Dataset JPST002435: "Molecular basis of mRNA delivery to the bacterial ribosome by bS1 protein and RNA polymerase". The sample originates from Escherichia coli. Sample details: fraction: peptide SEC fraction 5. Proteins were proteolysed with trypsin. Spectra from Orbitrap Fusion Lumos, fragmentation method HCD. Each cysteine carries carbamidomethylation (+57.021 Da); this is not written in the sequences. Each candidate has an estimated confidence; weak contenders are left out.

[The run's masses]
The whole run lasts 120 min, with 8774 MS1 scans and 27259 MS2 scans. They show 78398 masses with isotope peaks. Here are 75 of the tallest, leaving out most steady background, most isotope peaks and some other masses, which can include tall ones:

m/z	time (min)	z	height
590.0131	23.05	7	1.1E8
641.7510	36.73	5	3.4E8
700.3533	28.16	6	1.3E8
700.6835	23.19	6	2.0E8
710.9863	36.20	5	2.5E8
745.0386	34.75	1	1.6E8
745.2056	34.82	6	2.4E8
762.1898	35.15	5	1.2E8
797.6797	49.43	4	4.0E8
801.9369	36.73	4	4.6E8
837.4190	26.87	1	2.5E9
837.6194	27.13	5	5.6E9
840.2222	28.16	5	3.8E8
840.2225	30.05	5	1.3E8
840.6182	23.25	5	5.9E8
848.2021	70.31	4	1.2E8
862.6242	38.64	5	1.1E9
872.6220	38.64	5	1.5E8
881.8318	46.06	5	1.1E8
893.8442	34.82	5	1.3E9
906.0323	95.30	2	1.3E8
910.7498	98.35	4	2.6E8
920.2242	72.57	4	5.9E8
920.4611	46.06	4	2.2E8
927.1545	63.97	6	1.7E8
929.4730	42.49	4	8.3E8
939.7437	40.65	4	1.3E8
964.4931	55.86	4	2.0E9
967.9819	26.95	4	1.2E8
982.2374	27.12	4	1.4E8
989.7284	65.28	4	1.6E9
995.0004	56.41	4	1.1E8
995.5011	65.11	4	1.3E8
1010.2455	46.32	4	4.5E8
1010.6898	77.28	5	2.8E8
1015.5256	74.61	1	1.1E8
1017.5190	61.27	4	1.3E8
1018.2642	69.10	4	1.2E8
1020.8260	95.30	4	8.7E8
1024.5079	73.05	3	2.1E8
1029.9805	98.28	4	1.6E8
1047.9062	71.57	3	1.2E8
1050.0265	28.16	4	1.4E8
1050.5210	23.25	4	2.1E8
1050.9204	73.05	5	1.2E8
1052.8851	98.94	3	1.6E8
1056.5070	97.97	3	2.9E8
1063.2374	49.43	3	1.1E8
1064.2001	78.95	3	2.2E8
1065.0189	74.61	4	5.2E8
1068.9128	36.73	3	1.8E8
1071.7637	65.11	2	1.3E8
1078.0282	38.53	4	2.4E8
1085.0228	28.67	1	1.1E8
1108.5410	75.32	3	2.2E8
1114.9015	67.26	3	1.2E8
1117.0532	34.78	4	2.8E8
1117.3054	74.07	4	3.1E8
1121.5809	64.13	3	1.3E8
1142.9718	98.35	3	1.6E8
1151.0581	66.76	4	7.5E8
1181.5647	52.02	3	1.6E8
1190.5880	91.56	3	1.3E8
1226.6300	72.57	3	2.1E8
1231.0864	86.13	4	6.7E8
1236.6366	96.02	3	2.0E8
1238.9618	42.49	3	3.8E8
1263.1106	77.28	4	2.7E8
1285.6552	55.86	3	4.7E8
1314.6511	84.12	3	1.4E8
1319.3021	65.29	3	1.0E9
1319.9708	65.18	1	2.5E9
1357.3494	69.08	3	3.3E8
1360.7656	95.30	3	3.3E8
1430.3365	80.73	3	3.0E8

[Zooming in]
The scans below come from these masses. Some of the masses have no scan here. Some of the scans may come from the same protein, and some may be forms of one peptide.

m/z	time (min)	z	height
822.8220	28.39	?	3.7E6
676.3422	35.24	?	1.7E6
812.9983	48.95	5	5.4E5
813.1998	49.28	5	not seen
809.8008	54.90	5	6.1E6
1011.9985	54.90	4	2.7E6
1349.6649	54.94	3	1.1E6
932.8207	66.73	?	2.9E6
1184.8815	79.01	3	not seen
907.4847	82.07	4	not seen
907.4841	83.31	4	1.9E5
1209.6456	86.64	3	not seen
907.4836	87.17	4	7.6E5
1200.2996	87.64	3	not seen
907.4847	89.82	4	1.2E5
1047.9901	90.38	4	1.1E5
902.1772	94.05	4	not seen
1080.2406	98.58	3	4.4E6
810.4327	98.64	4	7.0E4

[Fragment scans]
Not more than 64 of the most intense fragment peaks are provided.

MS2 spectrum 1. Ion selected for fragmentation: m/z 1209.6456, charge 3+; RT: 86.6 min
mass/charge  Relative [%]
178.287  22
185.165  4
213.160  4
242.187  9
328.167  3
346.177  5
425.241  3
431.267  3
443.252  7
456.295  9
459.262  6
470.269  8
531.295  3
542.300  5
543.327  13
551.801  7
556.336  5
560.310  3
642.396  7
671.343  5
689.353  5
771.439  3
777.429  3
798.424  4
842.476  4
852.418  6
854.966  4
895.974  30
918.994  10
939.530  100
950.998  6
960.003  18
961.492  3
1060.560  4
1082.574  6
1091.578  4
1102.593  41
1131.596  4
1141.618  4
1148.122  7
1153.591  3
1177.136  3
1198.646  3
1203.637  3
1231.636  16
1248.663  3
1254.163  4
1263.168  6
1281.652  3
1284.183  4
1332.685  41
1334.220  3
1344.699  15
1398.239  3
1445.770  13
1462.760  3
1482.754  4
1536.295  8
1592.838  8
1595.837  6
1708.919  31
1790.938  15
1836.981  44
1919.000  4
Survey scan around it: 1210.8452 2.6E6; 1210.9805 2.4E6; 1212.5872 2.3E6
Peaks accounted for: none
Best candidate: no peptide assigned

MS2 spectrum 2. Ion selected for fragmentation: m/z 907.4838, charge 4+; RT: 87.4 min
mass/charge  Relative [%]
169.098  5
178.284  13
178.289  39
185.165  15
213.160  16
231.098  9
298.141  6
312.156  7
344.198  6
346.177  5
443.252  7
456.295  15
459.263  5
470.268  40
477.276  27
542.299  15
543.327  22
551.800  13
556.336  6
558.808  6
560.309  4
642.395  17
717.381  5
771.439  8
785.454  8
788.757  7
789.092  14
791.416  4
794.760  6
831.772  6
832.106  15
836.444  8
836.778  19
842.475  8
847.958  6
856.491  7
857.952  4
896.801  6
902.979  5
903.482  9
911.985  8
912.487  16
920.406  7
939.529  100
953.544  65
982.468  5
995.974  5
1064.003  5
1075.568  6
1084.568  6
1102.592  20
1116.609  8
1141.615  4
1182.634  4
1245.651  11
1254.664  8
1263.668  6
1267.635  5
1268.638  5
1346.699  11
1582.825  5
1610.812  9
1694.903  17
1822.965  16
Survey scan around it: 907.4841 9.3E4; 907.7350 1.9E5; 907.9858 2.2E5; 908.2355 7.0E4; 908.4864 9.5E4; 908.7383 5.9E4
Peaks accounted for: none
Best candidate: unassigned

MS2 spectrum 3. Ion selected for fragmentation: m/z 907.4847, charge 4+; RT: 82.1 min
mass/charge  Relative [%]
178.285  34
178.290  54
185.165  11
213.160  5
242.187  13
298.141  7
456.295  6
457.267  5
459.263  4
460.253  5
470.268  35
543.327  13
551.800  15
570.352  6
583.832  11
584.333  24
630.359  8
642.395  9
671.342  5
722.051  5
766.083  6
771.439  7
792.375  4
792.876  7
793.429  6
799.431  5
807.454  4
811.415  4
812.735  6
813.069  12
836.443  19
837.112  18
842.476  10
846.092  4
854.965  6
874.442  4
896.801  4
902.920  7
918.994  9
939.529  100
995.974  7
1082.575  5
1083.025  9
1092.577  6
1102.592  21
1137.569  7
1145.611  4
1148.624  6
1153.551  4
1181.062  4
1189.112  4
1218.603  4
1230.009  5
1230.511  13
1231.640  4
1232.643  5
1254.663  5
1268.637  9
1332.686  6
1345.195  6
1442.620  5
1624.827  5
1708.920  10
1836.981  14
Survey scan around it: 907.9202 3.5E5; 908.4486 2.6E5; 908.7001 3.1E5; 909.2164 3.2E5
Peaks accounted for: none
Best candidate: unassigned

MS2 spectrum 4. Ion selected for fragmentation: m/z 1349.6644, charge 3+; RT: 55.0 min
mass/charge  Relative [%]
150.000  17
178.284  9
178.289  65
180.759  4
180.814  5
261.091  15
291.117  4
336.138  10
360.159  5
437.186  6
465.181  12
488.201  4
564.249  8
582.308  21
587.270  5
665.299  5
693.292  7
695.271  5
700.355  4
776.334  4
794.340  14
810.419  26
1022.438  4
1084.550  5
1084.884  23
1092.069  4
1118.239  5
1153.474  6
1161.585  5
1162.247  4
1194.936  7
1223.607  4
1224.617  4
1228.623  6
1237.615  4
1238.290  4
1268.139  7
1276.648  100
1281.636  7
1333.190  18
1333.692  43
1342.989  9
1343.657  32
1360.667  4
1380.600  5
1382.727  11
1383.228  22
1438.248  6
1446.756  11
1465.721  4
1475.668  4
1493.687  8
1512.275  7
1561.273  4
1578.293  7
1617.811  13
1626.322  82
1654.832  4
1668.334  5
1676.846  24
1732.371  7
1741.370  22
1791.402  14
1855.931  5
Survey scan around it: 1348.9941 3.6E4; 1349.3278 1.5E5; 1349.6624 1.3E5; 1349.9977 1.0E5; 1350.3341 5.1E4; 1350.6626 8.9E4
Peaks accounted for: 582.308 = y4, 810.419 = y6, 1223.607 = y10, 1360.667 = y11, 1092.069 = y18^2, 1276.648 = y23^2, 1333.190 = y24^2, 1382.727 = y25^2, 1446.756 = y26^2, 1512.275 = y27^2, 1626.322 = y29^2, 1676.846 = y30^2, 1741.370 = y31^2, 336.138 = b3, 465.181 = b4, 564.249 = b5, 693.292 = b6, 794.340 = b7, 1022.438 = b9, 1153.474 = b10, 1380.600 = b12, 1493.687 = b13, 1268.139 = y23-NH3^2, 1438.248 = y26-NH3^2, 1617.811 = y29-NH3^2, 1668.334 = y30-NH3^2, 1732.371 = y31-H2O^2, 776.334 = b7-H2O, 1475.668 = b13-H2O, 437.186 = a4, 665.299 = a6, 1342.989 = prec-H2O^3, 261.091 = int ME, 360.159 = int MEV, 488.201 = int PMMQ, 587.270 = int PMMQV, 700.355 = int PMMQVI, 1224.617 = y10+i, 1333.692 = y24^2+i, 1383.228 = y25^2+i
Best candidate: GFMEVETPMMQVIPGGASARPFITHHNALDLDMYLR as its M+2 isotope (highly likely, 90%)
Source protein: Lysine--tRNA ligase, heat inducible (lysU, P0A8N6)

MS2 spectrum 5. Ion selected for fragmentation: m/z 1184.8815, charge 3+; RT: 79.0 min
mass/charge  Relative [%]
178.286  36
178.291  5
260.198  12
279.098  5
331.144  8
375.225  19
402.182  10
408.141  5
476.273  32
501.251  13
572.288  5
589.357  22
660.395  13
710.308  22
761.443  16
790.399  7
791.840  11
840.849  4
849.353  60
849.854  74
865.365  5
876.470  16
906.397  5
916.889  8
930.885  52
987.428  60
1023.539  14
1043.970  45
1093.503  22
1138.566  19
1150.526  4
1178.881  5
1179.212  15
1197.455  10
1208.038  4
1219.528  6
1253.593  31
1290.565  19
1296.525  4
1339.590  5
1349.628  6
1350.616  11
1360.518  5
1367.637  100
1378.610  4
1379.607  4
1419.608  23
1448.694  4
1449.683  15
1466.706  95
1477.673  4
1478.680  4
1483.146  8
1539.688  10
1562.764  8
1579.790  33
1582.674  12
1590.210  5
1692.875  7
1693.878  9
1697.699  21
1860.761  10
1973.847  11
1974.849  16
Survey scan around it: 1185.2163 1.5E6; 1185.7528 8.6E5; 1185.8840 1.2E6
Peaks accounted for: 260.198 = y2, 375.225 = y3, 476.273 = y4, 589.357 = y5, 660.395 = y6, 761.443 = y7, 876.470 = y8, 1023.539 = y9, 1138.566 = y10, 1253.593 = y11, 1367.637 = y12, 1466.706 = y13, 1579.790 = y14, 790.399 = y14^2, 1692.875 = y15, 331.144 = b3, 402.182 = b4, 501.251 = b5, 572.288 = b6, 1219.528 = b11, 1290.565 = b12, 1419.608 = b13, 710.308 = b13^2, 1582.674 = b14, 791.840 = b14^2, 1697.699 = b15, 849.353 = b15^2, 1860.761 = b16, 930.885 = b16^2, 1973.847 = b17, 987.428 = b17^2, 1043.970 = b18^2, 1093.503 = b19^2, 1150.526 = b20^2, 1208.038 = b21^2, 1349.628 = y12-H2O, 1350.616 = y12-NH3, 1448.694 = y13-H2O, 1449.683 = y13-NH3, 1562.764 = y14-NH3, 1178.881 = prec-H2O^3, 1179.212 = prec-NH3^3, 279.098 = int YD, 408.141 = int EYD, 849.854 = b15^2+i, 1693.878 = y15+i, 1974.849 = b17+i
Best candidate: MAQAVAEMSHYAEYDYLIVNDDFDTALTDLK (almost certain, 99%)
Source protein: Guanylate kinase (gmk, Q8XD88)

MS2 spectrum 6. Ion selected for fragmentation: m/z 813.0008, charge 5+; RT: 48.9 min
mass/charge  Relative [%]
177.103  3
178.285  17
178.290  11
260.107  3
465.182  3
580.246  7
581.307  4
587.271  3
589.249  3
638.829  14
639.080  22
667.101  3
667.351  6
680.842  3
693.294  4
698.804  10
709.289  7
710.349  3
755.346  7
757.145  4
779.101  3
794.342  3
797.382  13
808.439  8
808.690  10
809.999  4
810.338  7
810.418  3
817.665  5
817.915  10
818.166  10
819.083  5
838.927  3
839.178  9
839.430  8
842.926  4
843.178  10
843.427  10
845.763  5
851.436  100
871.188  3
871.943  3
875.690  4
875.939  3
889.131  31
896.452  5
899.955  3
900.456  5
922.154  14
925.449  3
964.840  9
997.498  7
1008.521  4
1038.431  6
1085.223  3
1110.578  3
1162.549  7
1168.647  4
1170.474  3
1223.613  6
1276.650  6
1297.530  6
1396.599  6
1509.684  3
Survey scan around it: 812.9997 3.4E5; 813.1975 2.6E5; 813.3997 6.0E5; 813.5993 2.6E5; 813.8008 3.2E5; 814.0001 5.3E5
Peaks accounted for: 810.418 = y6, 925.449 = y7, 1223.613 = y10, 680.842 = y11^2, 819.083 = y22^3, 1276.650 = y23^2, 851.436 = y23^3, 889.131 = y24^3, 922.154 = y25^3, 964.840 = y26^3, 1008.521 = y27^3, 580.246 = b5, 709.289 = b6, 810.338 = b7, 1038.431 = b9, 1297.530 = b11, 1396.599 = b12, 1509.684 = b13, 177.103 = a2, 260.107 = int MQ, 587.271 = int PMMQV
Best candidate: GFM[Oxidation]EVETPMMQVIPGGASARPFITHHNALDLDMYLR (about even, 50%); GFMEVETPM[Oxidation]MQVIPGGASARPFITHHNALDLDMYLR (less likely, 30%); GFMEVETPMM[Oxidation]QVIPGGASARPFITHHNALDLDMYLR (less likely, 5%)
Source protein: Lysine--tRNA ligase, heat inducible (lysU, P0A8N6)

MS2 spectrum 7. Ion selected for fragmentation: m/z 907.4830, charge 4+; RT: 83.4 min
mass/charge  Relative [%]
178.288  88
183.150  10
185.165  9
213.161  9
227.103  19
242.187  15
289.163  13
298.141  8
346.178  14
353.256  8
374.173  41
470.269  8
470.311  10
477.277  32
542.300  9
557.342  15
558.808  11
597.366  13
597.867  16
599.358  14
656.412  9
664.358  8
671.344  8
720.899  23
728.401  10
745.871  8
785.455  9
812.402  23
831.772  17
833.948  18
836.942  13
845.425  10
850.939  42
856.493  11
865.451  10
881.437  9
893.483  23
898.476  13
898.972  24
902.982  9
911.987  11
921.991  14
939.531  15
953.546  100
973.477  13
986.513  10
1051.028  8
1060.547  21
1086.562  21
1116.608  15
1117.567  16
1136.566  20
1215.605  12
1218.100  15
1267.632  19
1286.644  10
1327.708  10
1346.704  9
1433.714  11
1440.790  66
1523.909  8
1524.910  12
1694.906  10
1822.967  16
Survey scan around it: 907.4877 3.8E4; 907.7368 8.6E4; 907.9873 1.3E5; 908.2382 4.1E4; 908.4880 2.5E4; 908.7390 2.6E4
Peaks accounted for: 470.311 = y4, 557.342 = y5, 656.412 = y6, 785.455 = y7, 856.493 = y8, 953.546 = y9, 477.277 = y9^2, 1116.608 = y10, 558.808 = y10^2, 1346.704 = y12, 902.982 = y16^2, 213.161 = b2, 1694.906 = b15, 1822.967 = b16, 911.987 = b16^2, 185.165 = a2, 298.141 = int PAE, 346.178 = int PTF
Best candidate: IVTE[Methyl]IFDEVAEAHLIQPTFITEYPAEVSPLAR[Methyl] (less likely, 15%); IVTEIFDE[Methyl]VAEAHLIQPTFITEYPAEVSPLAR[Methyl] (less likely, 10%); IVTEIFDEVAE[Methyl]AHLIQPTFITEYPAEVSPLAR[Methyl] (less likely, 5%); another sequence or form (more likely than not, 70%)
Source protein: Lysine--tRNA ligase, heat inducible (lysU, P0A8N6), if the peptide is right

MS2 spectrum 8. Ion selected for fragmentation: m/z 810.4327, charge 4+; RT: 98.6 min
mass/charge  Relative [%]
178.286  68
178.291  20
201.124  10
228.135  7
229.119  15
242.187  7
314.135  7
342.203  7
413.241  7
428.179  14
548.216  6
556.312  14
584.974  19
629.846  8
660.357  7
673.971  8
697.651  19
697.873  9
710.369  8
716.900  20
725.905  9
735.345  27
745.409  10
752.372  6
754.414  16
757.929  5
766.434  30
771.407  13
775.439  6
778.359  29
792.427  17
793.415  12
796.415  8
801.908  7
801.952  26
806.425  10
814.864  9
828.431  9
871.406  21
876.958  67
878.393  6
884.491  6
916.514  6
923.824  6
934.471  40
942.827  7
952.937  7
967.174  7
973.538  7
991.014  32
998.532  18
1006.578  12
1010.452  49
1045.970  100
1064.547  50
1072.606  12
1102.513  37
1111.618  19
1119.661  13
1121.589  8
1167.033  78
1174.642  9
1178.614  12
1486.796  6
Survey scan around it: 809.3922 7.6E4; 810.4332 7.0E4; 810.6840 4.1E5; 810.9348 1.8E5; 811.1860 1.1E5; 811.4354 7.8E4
Peaks accounted for: 828.431 = y15^2, 876.958 = y16^2, 584.974 = y16^3, 934.471 = y17^2, 991.014 = y18^2, 1064.547 = y19^2, 923.824 = y25^3, 942.827 = y26^3, 229.119 = b2, 342.203 = b3, 413.241 = b4, 771.407 = b8, 884.491 = b9, 998.532 = b10, 1111.618 = b11, 1486.796 = b14, 710.369 = y13-H2O^2, 201.124 = a2
Best candidate: VEIAGPGFINIFLDPAFLAEHVQQALASDR (highly likely, 90%)
Source protein: Arginine--tRNA ligase (argS, Q8XCH2)

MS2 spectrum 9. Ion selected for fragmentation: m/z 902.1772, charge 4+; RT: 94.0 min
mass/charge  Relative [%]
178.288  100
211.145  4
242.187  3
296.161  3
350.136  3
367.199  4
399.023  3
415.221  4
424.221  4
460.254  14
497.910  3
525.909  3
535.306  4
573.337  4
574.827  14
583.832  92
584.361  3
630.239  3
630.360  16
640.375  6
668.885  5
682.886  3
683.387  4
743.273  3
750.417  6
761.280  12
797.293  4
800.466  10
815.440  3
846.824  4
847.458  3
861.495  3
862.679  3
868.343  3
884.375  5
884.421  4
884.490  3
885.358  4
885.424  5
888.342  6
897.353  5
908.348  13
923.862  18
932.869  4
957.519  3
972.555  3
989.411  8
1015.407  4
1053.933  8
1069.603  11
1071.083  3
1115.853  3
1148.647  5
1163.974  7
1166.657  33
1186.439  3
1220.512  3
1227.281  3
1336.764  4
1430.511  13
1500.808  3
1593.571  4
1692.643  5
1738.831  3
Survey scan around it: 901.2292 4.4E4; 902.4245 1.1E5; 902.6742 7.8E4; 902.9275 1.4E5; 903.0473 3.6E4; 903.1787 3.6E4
Peaks accounted for: 460.254 = y4, 573.337 = y5, 630.360 = y6, 800.466 = y8, 972.555 = y10, 1069.603 = y11, 535.306 = y11^2, 1166.657 = y12, 583.832 = y12^2, 640.375 = y13^2, 1336.764 = y14, 668.885 = y14^2, 750.417 = y15^2, 957.519 = y19^2, 884.421 = y33^4, 630.239 = b7, 761.280 = b8, 908.348 = b9, 1186.439 = b11, 1430.511 = b13, 1593.571 = b14, 1692.643 = b15, 1148.647 = y12-H2O, 574.827 = y12-H2O^2, 743.273 = b8-H2O, 211.145 = int LP, 296.161 = int PPT, 350.136 = int EYG, 367.199 = int PPTA, 415.221 = int TALE, 424.221 = int PPTAG
Best candidate: AAGDDEAMFYDEDYVTALEYGLPPTAGLGIGIDR (almost certain, 99%)
Source protein: Lysine--tRNA ligase, heat inducible (lysU, P0A8N6)

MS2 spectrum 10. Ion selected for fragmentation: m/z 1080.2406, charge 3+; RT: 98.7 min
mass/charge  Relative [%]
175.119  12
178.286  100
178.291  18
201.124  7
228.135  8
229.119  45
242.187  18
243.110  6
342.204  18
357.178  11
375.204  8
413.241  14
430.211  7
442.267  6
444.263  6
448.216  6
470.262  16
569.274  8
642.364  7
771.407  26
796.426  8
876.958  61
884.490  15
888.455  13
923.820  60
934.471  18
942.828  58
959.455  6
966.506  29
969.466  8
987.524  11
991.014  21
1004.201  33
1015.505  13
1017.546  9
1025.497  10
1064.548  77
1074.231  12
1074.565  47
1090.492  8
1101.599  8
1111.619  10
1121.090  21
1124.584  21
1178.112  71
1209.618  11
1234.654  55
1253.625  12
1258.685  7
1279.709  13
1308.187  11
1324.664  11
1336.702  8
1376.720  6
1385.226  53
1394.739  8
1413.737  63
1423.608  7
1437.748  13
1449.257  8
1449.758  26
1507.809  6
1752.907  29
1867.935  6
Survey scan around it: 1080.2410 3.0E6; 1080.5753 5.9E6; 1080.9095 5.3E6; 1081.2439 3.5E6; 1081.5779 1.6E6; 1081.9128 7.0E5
The same neutral mass as scan 8, in a different charge state and at about the same time. Shared peaks include scan 8's b4, b8, b9, b11, y16^2, y17^2, y18^2 and y19^2.
Peaks accounted for: 175.119 = y1, 448.216 = y4, 888.455 = y8, 987.524 = y9, 1124.584 = y10, 1253.625 = y11, 1324.664 = y12, 1437.748 = y13, 1752.907 = y16, 876.958 = y16^2, 1867.935 = y17, 934.471 = y17^2, 991.014 = y18^2, 1064.548 = y19^2, 1121.090 = y20^2, 1178.112 = y21^2, 1234.654 = y22^2, 1308.187 = y23^2, 1336.702 = y24^2, 1385.226 = y25^2, 1413.737 = y26^2, 1449.257 = y27^2, 966.506 = y27^3, 1004.201 = y28^3, 229.119 = b2, 342.204 = b3, 413.241 = b4, 470.262 = b5, 771.407 = b8, 884.490 = b9, 1111.619 = b11, 1258.685 = b12, 430.211 = y4-H2O, 1376.720 = y25-NH3^2, 201.124 = a2, 442.267 = a5, 1074.231 = prec-H2O^3, 1074.565 = prec-NH3^3, 228.135 = int IN, 375.204 = int FIN, 642.364 = int PGFINI, 1449.758 = y27^2+i
Best candidate: VEIAGPGFINIFLDPAFLAEHVQQALASDR (almost certain, 99%)
Source protein: Arginine--tRNA ligase (argS, Q8XCH2)
Probable co-eluting peptide: GINESDMVLMPDASTAVIDPFFADSTLIIR, charge 3, m/z 1080.21; its peaks: 959.455 = b9, 1090.492 = b10, 1279.709 = y11, 1394.739 = y12

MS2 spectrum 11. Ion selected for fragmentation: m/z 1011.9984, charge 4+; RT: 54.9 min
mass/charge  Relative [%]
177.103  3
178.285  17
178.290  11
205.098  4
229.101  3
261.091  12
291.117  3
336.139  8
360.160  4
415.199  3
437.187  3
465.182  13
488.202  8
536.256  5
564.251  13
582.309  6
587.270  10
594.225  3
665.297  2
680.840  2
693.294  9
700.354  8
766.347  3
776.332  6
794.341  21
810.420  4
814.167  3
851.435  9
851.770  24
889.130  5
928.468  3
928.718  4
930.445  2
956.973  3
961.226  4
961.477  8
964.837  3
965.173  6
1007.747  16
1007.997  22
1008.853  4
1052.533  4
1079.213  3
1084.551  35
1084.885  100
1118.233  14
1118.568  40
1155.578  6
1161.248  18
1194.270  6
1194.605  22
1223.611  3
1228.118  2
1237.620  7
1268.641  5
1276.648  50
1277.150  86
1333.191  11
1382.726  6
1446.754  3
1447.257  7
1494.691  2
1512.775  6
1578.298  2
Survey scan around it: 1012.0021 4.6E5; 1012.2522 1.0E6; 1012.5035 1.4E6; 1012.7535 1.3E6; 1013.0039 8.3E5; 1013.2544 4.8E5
Peaks accounted for: 582.309 = y4, 810.420 = y6, 1223.611 = y10, 680.840 = y11^2, 1228.118 = y22^2, 1276.648 = y23^2, 851.435 = y23^3, 1333.191 = y24^2, 889.130 = y24^3, 1382.726 = y25^2, 1446.754 = y26^2, 964.837 = y26^3, 1084.551 = y29^3, 1118.233 = y30^3, 1161.248 = y31^3, 1194.270 = y32^3, 205.098 = b2, 336.139 = b3, 465.182 = b4, 564.251 = b5, 693.294 = b6, 794.341 = b7, 776.332 = b7-H2O, 177.103 = a2, 437.187 = a4, 536.256 = a5, 665.297 = a6, 766.347 = a7, 1007.747 = prec-NH3^4, 360.160 = int MEV, 488.202 = int PMMQ, 587.270 = int PMMQV, 700.354 = int PMMQVI, 851.770 = y23^3+i, 965.173 = y26^3+i, 1007.997 = prec-NH3^4+i, 1084.885 = y29^3+i, 1118.568 = y30^3+i, 1194.605 = y32^3+i, 1277.150 = y23^2+i, 1447.257 = y26^2+i
Best candidate: GFMEVETPMMQVIPGGASARPFITHHNALDLDMYLR (highly likely, 90%)
Source protein: Lysine--tRNA ligase, heat inducible (lysU, P0A8N6)

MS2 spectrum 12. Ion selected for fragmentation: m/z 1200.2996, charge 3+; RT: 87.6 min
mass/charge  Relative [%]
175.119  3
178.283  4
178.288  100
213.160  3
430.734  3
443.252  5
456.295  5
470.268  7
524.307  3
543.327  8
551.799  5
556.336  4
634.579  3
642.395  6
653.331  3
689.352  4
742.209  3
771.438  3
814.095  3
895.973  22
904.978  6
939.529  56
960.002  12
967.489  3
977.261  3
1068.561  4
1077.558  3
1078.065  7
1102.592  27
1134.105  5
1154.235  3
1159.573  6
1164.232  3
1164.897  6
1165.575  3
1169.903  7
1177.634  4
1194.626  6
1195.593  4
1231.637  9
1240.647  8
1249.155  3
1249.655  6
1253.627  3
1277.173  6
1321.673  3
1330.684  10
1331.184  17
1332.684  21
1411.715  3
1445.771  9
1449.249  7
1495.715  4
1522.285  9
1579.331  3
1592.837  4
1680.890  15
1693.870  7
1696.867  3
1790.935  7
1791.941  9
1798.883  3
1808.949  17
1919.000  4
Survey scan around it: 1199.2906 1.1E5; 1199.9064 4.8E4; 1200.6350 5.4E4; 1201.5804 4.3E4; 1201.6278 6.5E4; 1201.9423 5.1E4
Peaks accounted for: 175.119 = y1, 456.295 = y4, 543.327 = y5, 642.395 = y6, 771.438 = y7, 939.529 = y9, 470.268 = y9^2, 1102.592 = y10, 551.799 = y10^2, 1231.637 = y11, 1332.684 = y12, 1445.771 = y13, 1592.837 = y14, 1790.935 = y16, 895.973 = y16^2, 1919.000 = y17, 960.002 = y17^2, 1277.173 = y23^2, 1522.285 = y27^2, 213.160 = b2, 443.252 = b4, 556.336 = b5, 1680.890 = b15, 1808.949 = b16, 904.978 = b16^2, 1077.558 = b19^2, 1134.105 = b20^2, 1249.155 = b22^2, 1330.684 = b23^2, 1068.561 = b19-H2O^2, 1240.647 = b22-NH3^2, 1321.673 = b23-H2O^2, 1194.626 = prec-NH3^3, 689.352 = int PTFITE, 1249.655 = b22^2+i, 1331.184 = b23^2+i, 1791.941 = y16+i
Best candidate: IVTEIFDEVAEAHLIQPTFITEYPAEVSPLAR (almost certain, 99%)
Source protein: Lysine--tRNA ligase, heat inducible (lysU, P0A8N6)

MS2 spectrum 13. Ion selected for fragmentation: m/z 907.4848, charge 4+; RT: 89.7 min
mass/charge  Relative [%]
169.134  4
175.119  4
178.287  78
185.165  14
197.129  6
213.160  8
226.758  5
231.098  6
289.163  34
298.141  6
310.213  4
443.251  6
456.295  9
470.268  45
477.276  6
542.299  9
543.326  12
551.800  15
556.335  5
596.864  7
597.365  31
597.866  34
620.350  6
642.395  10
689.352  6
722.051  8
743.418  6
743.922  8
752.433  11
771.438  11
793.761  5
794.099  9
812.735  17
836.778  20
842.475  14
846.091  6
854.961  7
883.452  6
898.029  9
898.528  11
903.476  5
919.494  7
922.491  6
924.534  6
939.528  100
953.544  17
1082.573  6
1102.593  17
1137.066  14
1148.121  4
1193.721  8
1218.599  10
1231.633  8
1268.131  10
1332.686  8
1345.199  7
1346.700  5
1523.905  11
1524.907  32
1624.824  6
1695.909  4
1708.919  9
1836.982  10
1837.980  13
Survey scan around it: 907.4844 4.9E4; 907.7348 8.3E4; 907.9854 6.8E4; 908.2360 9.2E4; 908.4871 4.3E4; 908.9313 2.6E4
Peaks accounted for: none
Best candidate: unassigned

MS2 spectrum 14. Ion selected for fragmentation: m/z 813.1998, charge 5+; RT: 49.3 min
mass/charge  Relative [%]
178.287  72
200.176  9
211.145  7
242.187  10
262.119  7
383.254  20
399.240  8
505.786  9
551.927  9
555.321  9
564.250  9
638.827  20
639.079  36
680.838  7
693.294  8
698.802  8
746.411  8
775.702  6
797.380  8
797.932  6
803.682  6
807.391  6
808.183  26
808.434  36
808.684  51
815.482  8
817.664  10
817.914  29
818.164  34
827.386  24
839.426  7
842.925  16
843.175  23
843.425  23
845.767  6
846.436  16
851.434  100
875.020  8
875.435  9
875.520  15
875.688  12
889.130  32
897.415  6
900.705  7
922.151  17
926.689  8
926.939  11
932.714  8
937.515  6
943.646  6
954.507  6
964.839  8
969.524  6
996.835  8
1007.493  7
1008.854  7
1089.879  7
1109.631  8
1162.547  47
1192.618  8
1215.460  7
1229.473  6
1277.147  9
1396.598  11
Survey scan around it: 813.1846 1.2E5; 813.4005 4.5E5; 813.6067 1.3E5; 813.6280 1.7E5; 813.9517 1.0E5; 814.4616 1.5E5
Peaks accounted for: 680.838 = y11^2, 851.434 = y23^3, 889.130 = y24^3, 922.151 = y25^3, 964.839 = y26^3, 1089.879 = y29^3, 564.250 = b5, 693.294 = b6, 1396.598 = b12
Best candidate: GFMEVETPM[Oxidation]MQVIPGGASARPFITHHNALDLDMYLR as its M+1 isotope (less likely, 25%); GFMEVETPMM[Oxidation]QVIPGGASARPFITHHNALDLDMYLR as its M+1 isotope (less likely, 20%); another sequence or form (about even, 55%)
Source protein: Lysine--tRNA ligase, heat inducible (lysU, P0A8N6), if the peptide is right

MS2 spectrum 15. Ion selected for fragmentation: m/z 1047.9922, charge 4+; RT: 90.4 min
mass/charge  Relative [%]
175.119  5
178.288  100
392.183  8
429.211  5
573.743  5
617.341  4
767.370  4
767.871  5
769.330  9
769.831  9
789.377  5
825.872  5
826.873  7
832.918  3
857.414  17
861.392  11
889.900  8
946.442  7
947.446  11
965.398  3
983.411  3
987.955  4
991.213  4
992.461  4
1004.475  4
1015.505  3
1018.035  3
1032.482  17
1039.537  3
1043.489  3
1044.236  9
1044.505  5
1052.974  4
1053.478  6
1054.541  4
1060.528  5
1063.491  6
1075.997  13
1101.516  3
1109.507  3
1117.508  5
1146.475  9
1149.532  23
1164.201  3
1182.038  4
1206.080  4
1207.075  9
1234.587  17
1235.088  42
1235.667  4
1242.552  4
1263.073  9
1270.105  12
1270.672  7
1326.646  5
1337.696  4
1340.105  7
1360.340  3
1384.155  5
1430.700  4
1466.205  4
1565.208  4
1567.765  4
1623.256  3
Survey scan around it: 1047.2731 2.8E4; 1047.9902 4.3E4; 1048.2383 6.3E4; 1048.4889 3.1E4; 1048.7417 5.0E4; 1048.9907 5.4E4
Peaks accounted for: 175.119 = y1, 789.377 = y6, 947.446 = y8, 1060.528 = y9, 1270.672 = y11, 1430.700 = y12, 1567.765 = y13, 1032.482 = y17^2, 1075.997 = y18^2, 1149.532 = y19^2, 1206.080 = y20^2, 1234.587 = y21^2, 1270.105 = y22^2, 1326.646 = y23^2, 1384.155 = y24^2, 983.411 = b9, 1146.475 = b10, 573.743 = b10^2, 769.330 = b13^2, 825.872 = b14^2, 861.392 = b15^2, 889.900 = b16^2, 946.442 = b17^2, 1063.491 = b19^2, 1565.208 = b27^2, 965.398 = b9-H2O, 1043.489 = prec-H2O^4, 392.183 = int LYD, 769.831 = b13^2+i, 1235.088 = y21^2+i
Best candidate: EGTPHVMCAYLYDLAGLFSGFYEHCPILSAE[Methyl]NEEVR (less likely, 15%); EGTPHVMCAYLYDLAGLFSGFYEHCPILSAENE[Methyl]EVR (less likely, 15%); EGTPHVMCAYLYDLAGLFSGFYEHCPILSAENEE[Methyl]VR (less likely, 15%); another sequence or form (about even, 55%)
Source protein: Arginine--tRNA ligase (argS, Q8XCH2), if the peptide is right

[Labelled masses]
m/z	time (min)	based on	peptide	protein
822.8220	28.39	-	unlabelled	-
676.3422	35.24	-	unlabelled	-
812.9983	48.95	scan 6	GFM[Oxidation]EVETPMMQVIPGGASARPFITHHNALDLDMYLR (site uncertain)	lysU
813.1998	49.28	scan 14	GFMEVETPM[Oxidation]MQVIPGGASARPFITHHNALDLDMYLR as its M+1 isotope (only a guess)	lysU, if the peptide is right
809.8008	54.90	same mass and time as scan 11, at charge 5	GFMEVETPMMQVIPGGASARPFITHHNALDLDMYLR	lysU
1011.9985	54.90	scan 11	GFMEVETPMMQVIPGGASARPFITHHNALDLDMYLR	lysU
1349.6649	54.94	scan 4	GFMEVETPMMQVIPGGASARPFITHHNALDLDMYLR as its M+2 isotope	lysU
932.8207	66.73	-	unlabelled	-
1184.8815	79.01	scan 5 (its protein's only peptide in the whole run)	MAQAVAEMSHYAEYDYLIVNDDFDTALTDLK	gmk (rests on one peptide)
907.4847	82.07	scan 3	unlabelled	-
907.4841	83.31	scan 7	IVTE[Methyl]IFDEVAEAHLIQPTFITEYPAEVSPLAR[Methyl] (only a guess)	lysU, if the peptide is right
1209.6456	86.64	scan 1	unlabelled	-
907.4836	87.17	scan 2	unlabelled	-
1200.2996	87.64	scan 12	IVTEIFDEVAEAHLIQPTFITEYPAEVSPLAR	lysU
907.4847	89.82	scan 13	unlabelled	-
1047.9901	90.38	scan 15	EGTPHVMCAYLYDLAGLFSGFYEHCPILSAE[Methyl]NEEVR (only a guess)	argS, if the peptide is right
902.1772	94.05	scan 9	AAGDDEAMFYDEDYVTALEYGLPPTAGLGIGIDR	lysU
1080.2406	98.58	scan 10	VEIAGPGFINIFLDPAFLAEHVQQALASDR	argS
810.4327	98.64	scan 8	VEIAGPGFINIFLDPAFLAEHVQQALASDR	argS

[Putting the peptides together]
- Scans 4, 6, 9, 11 and 12: 3 peptides of Lysine--tRNA ligase, heat inducible (lysU, P0A8N6). These scans cover residues 202-237, 371-402 and 448-481 of its 505 residues. Scans 7 and 14 may belong here too.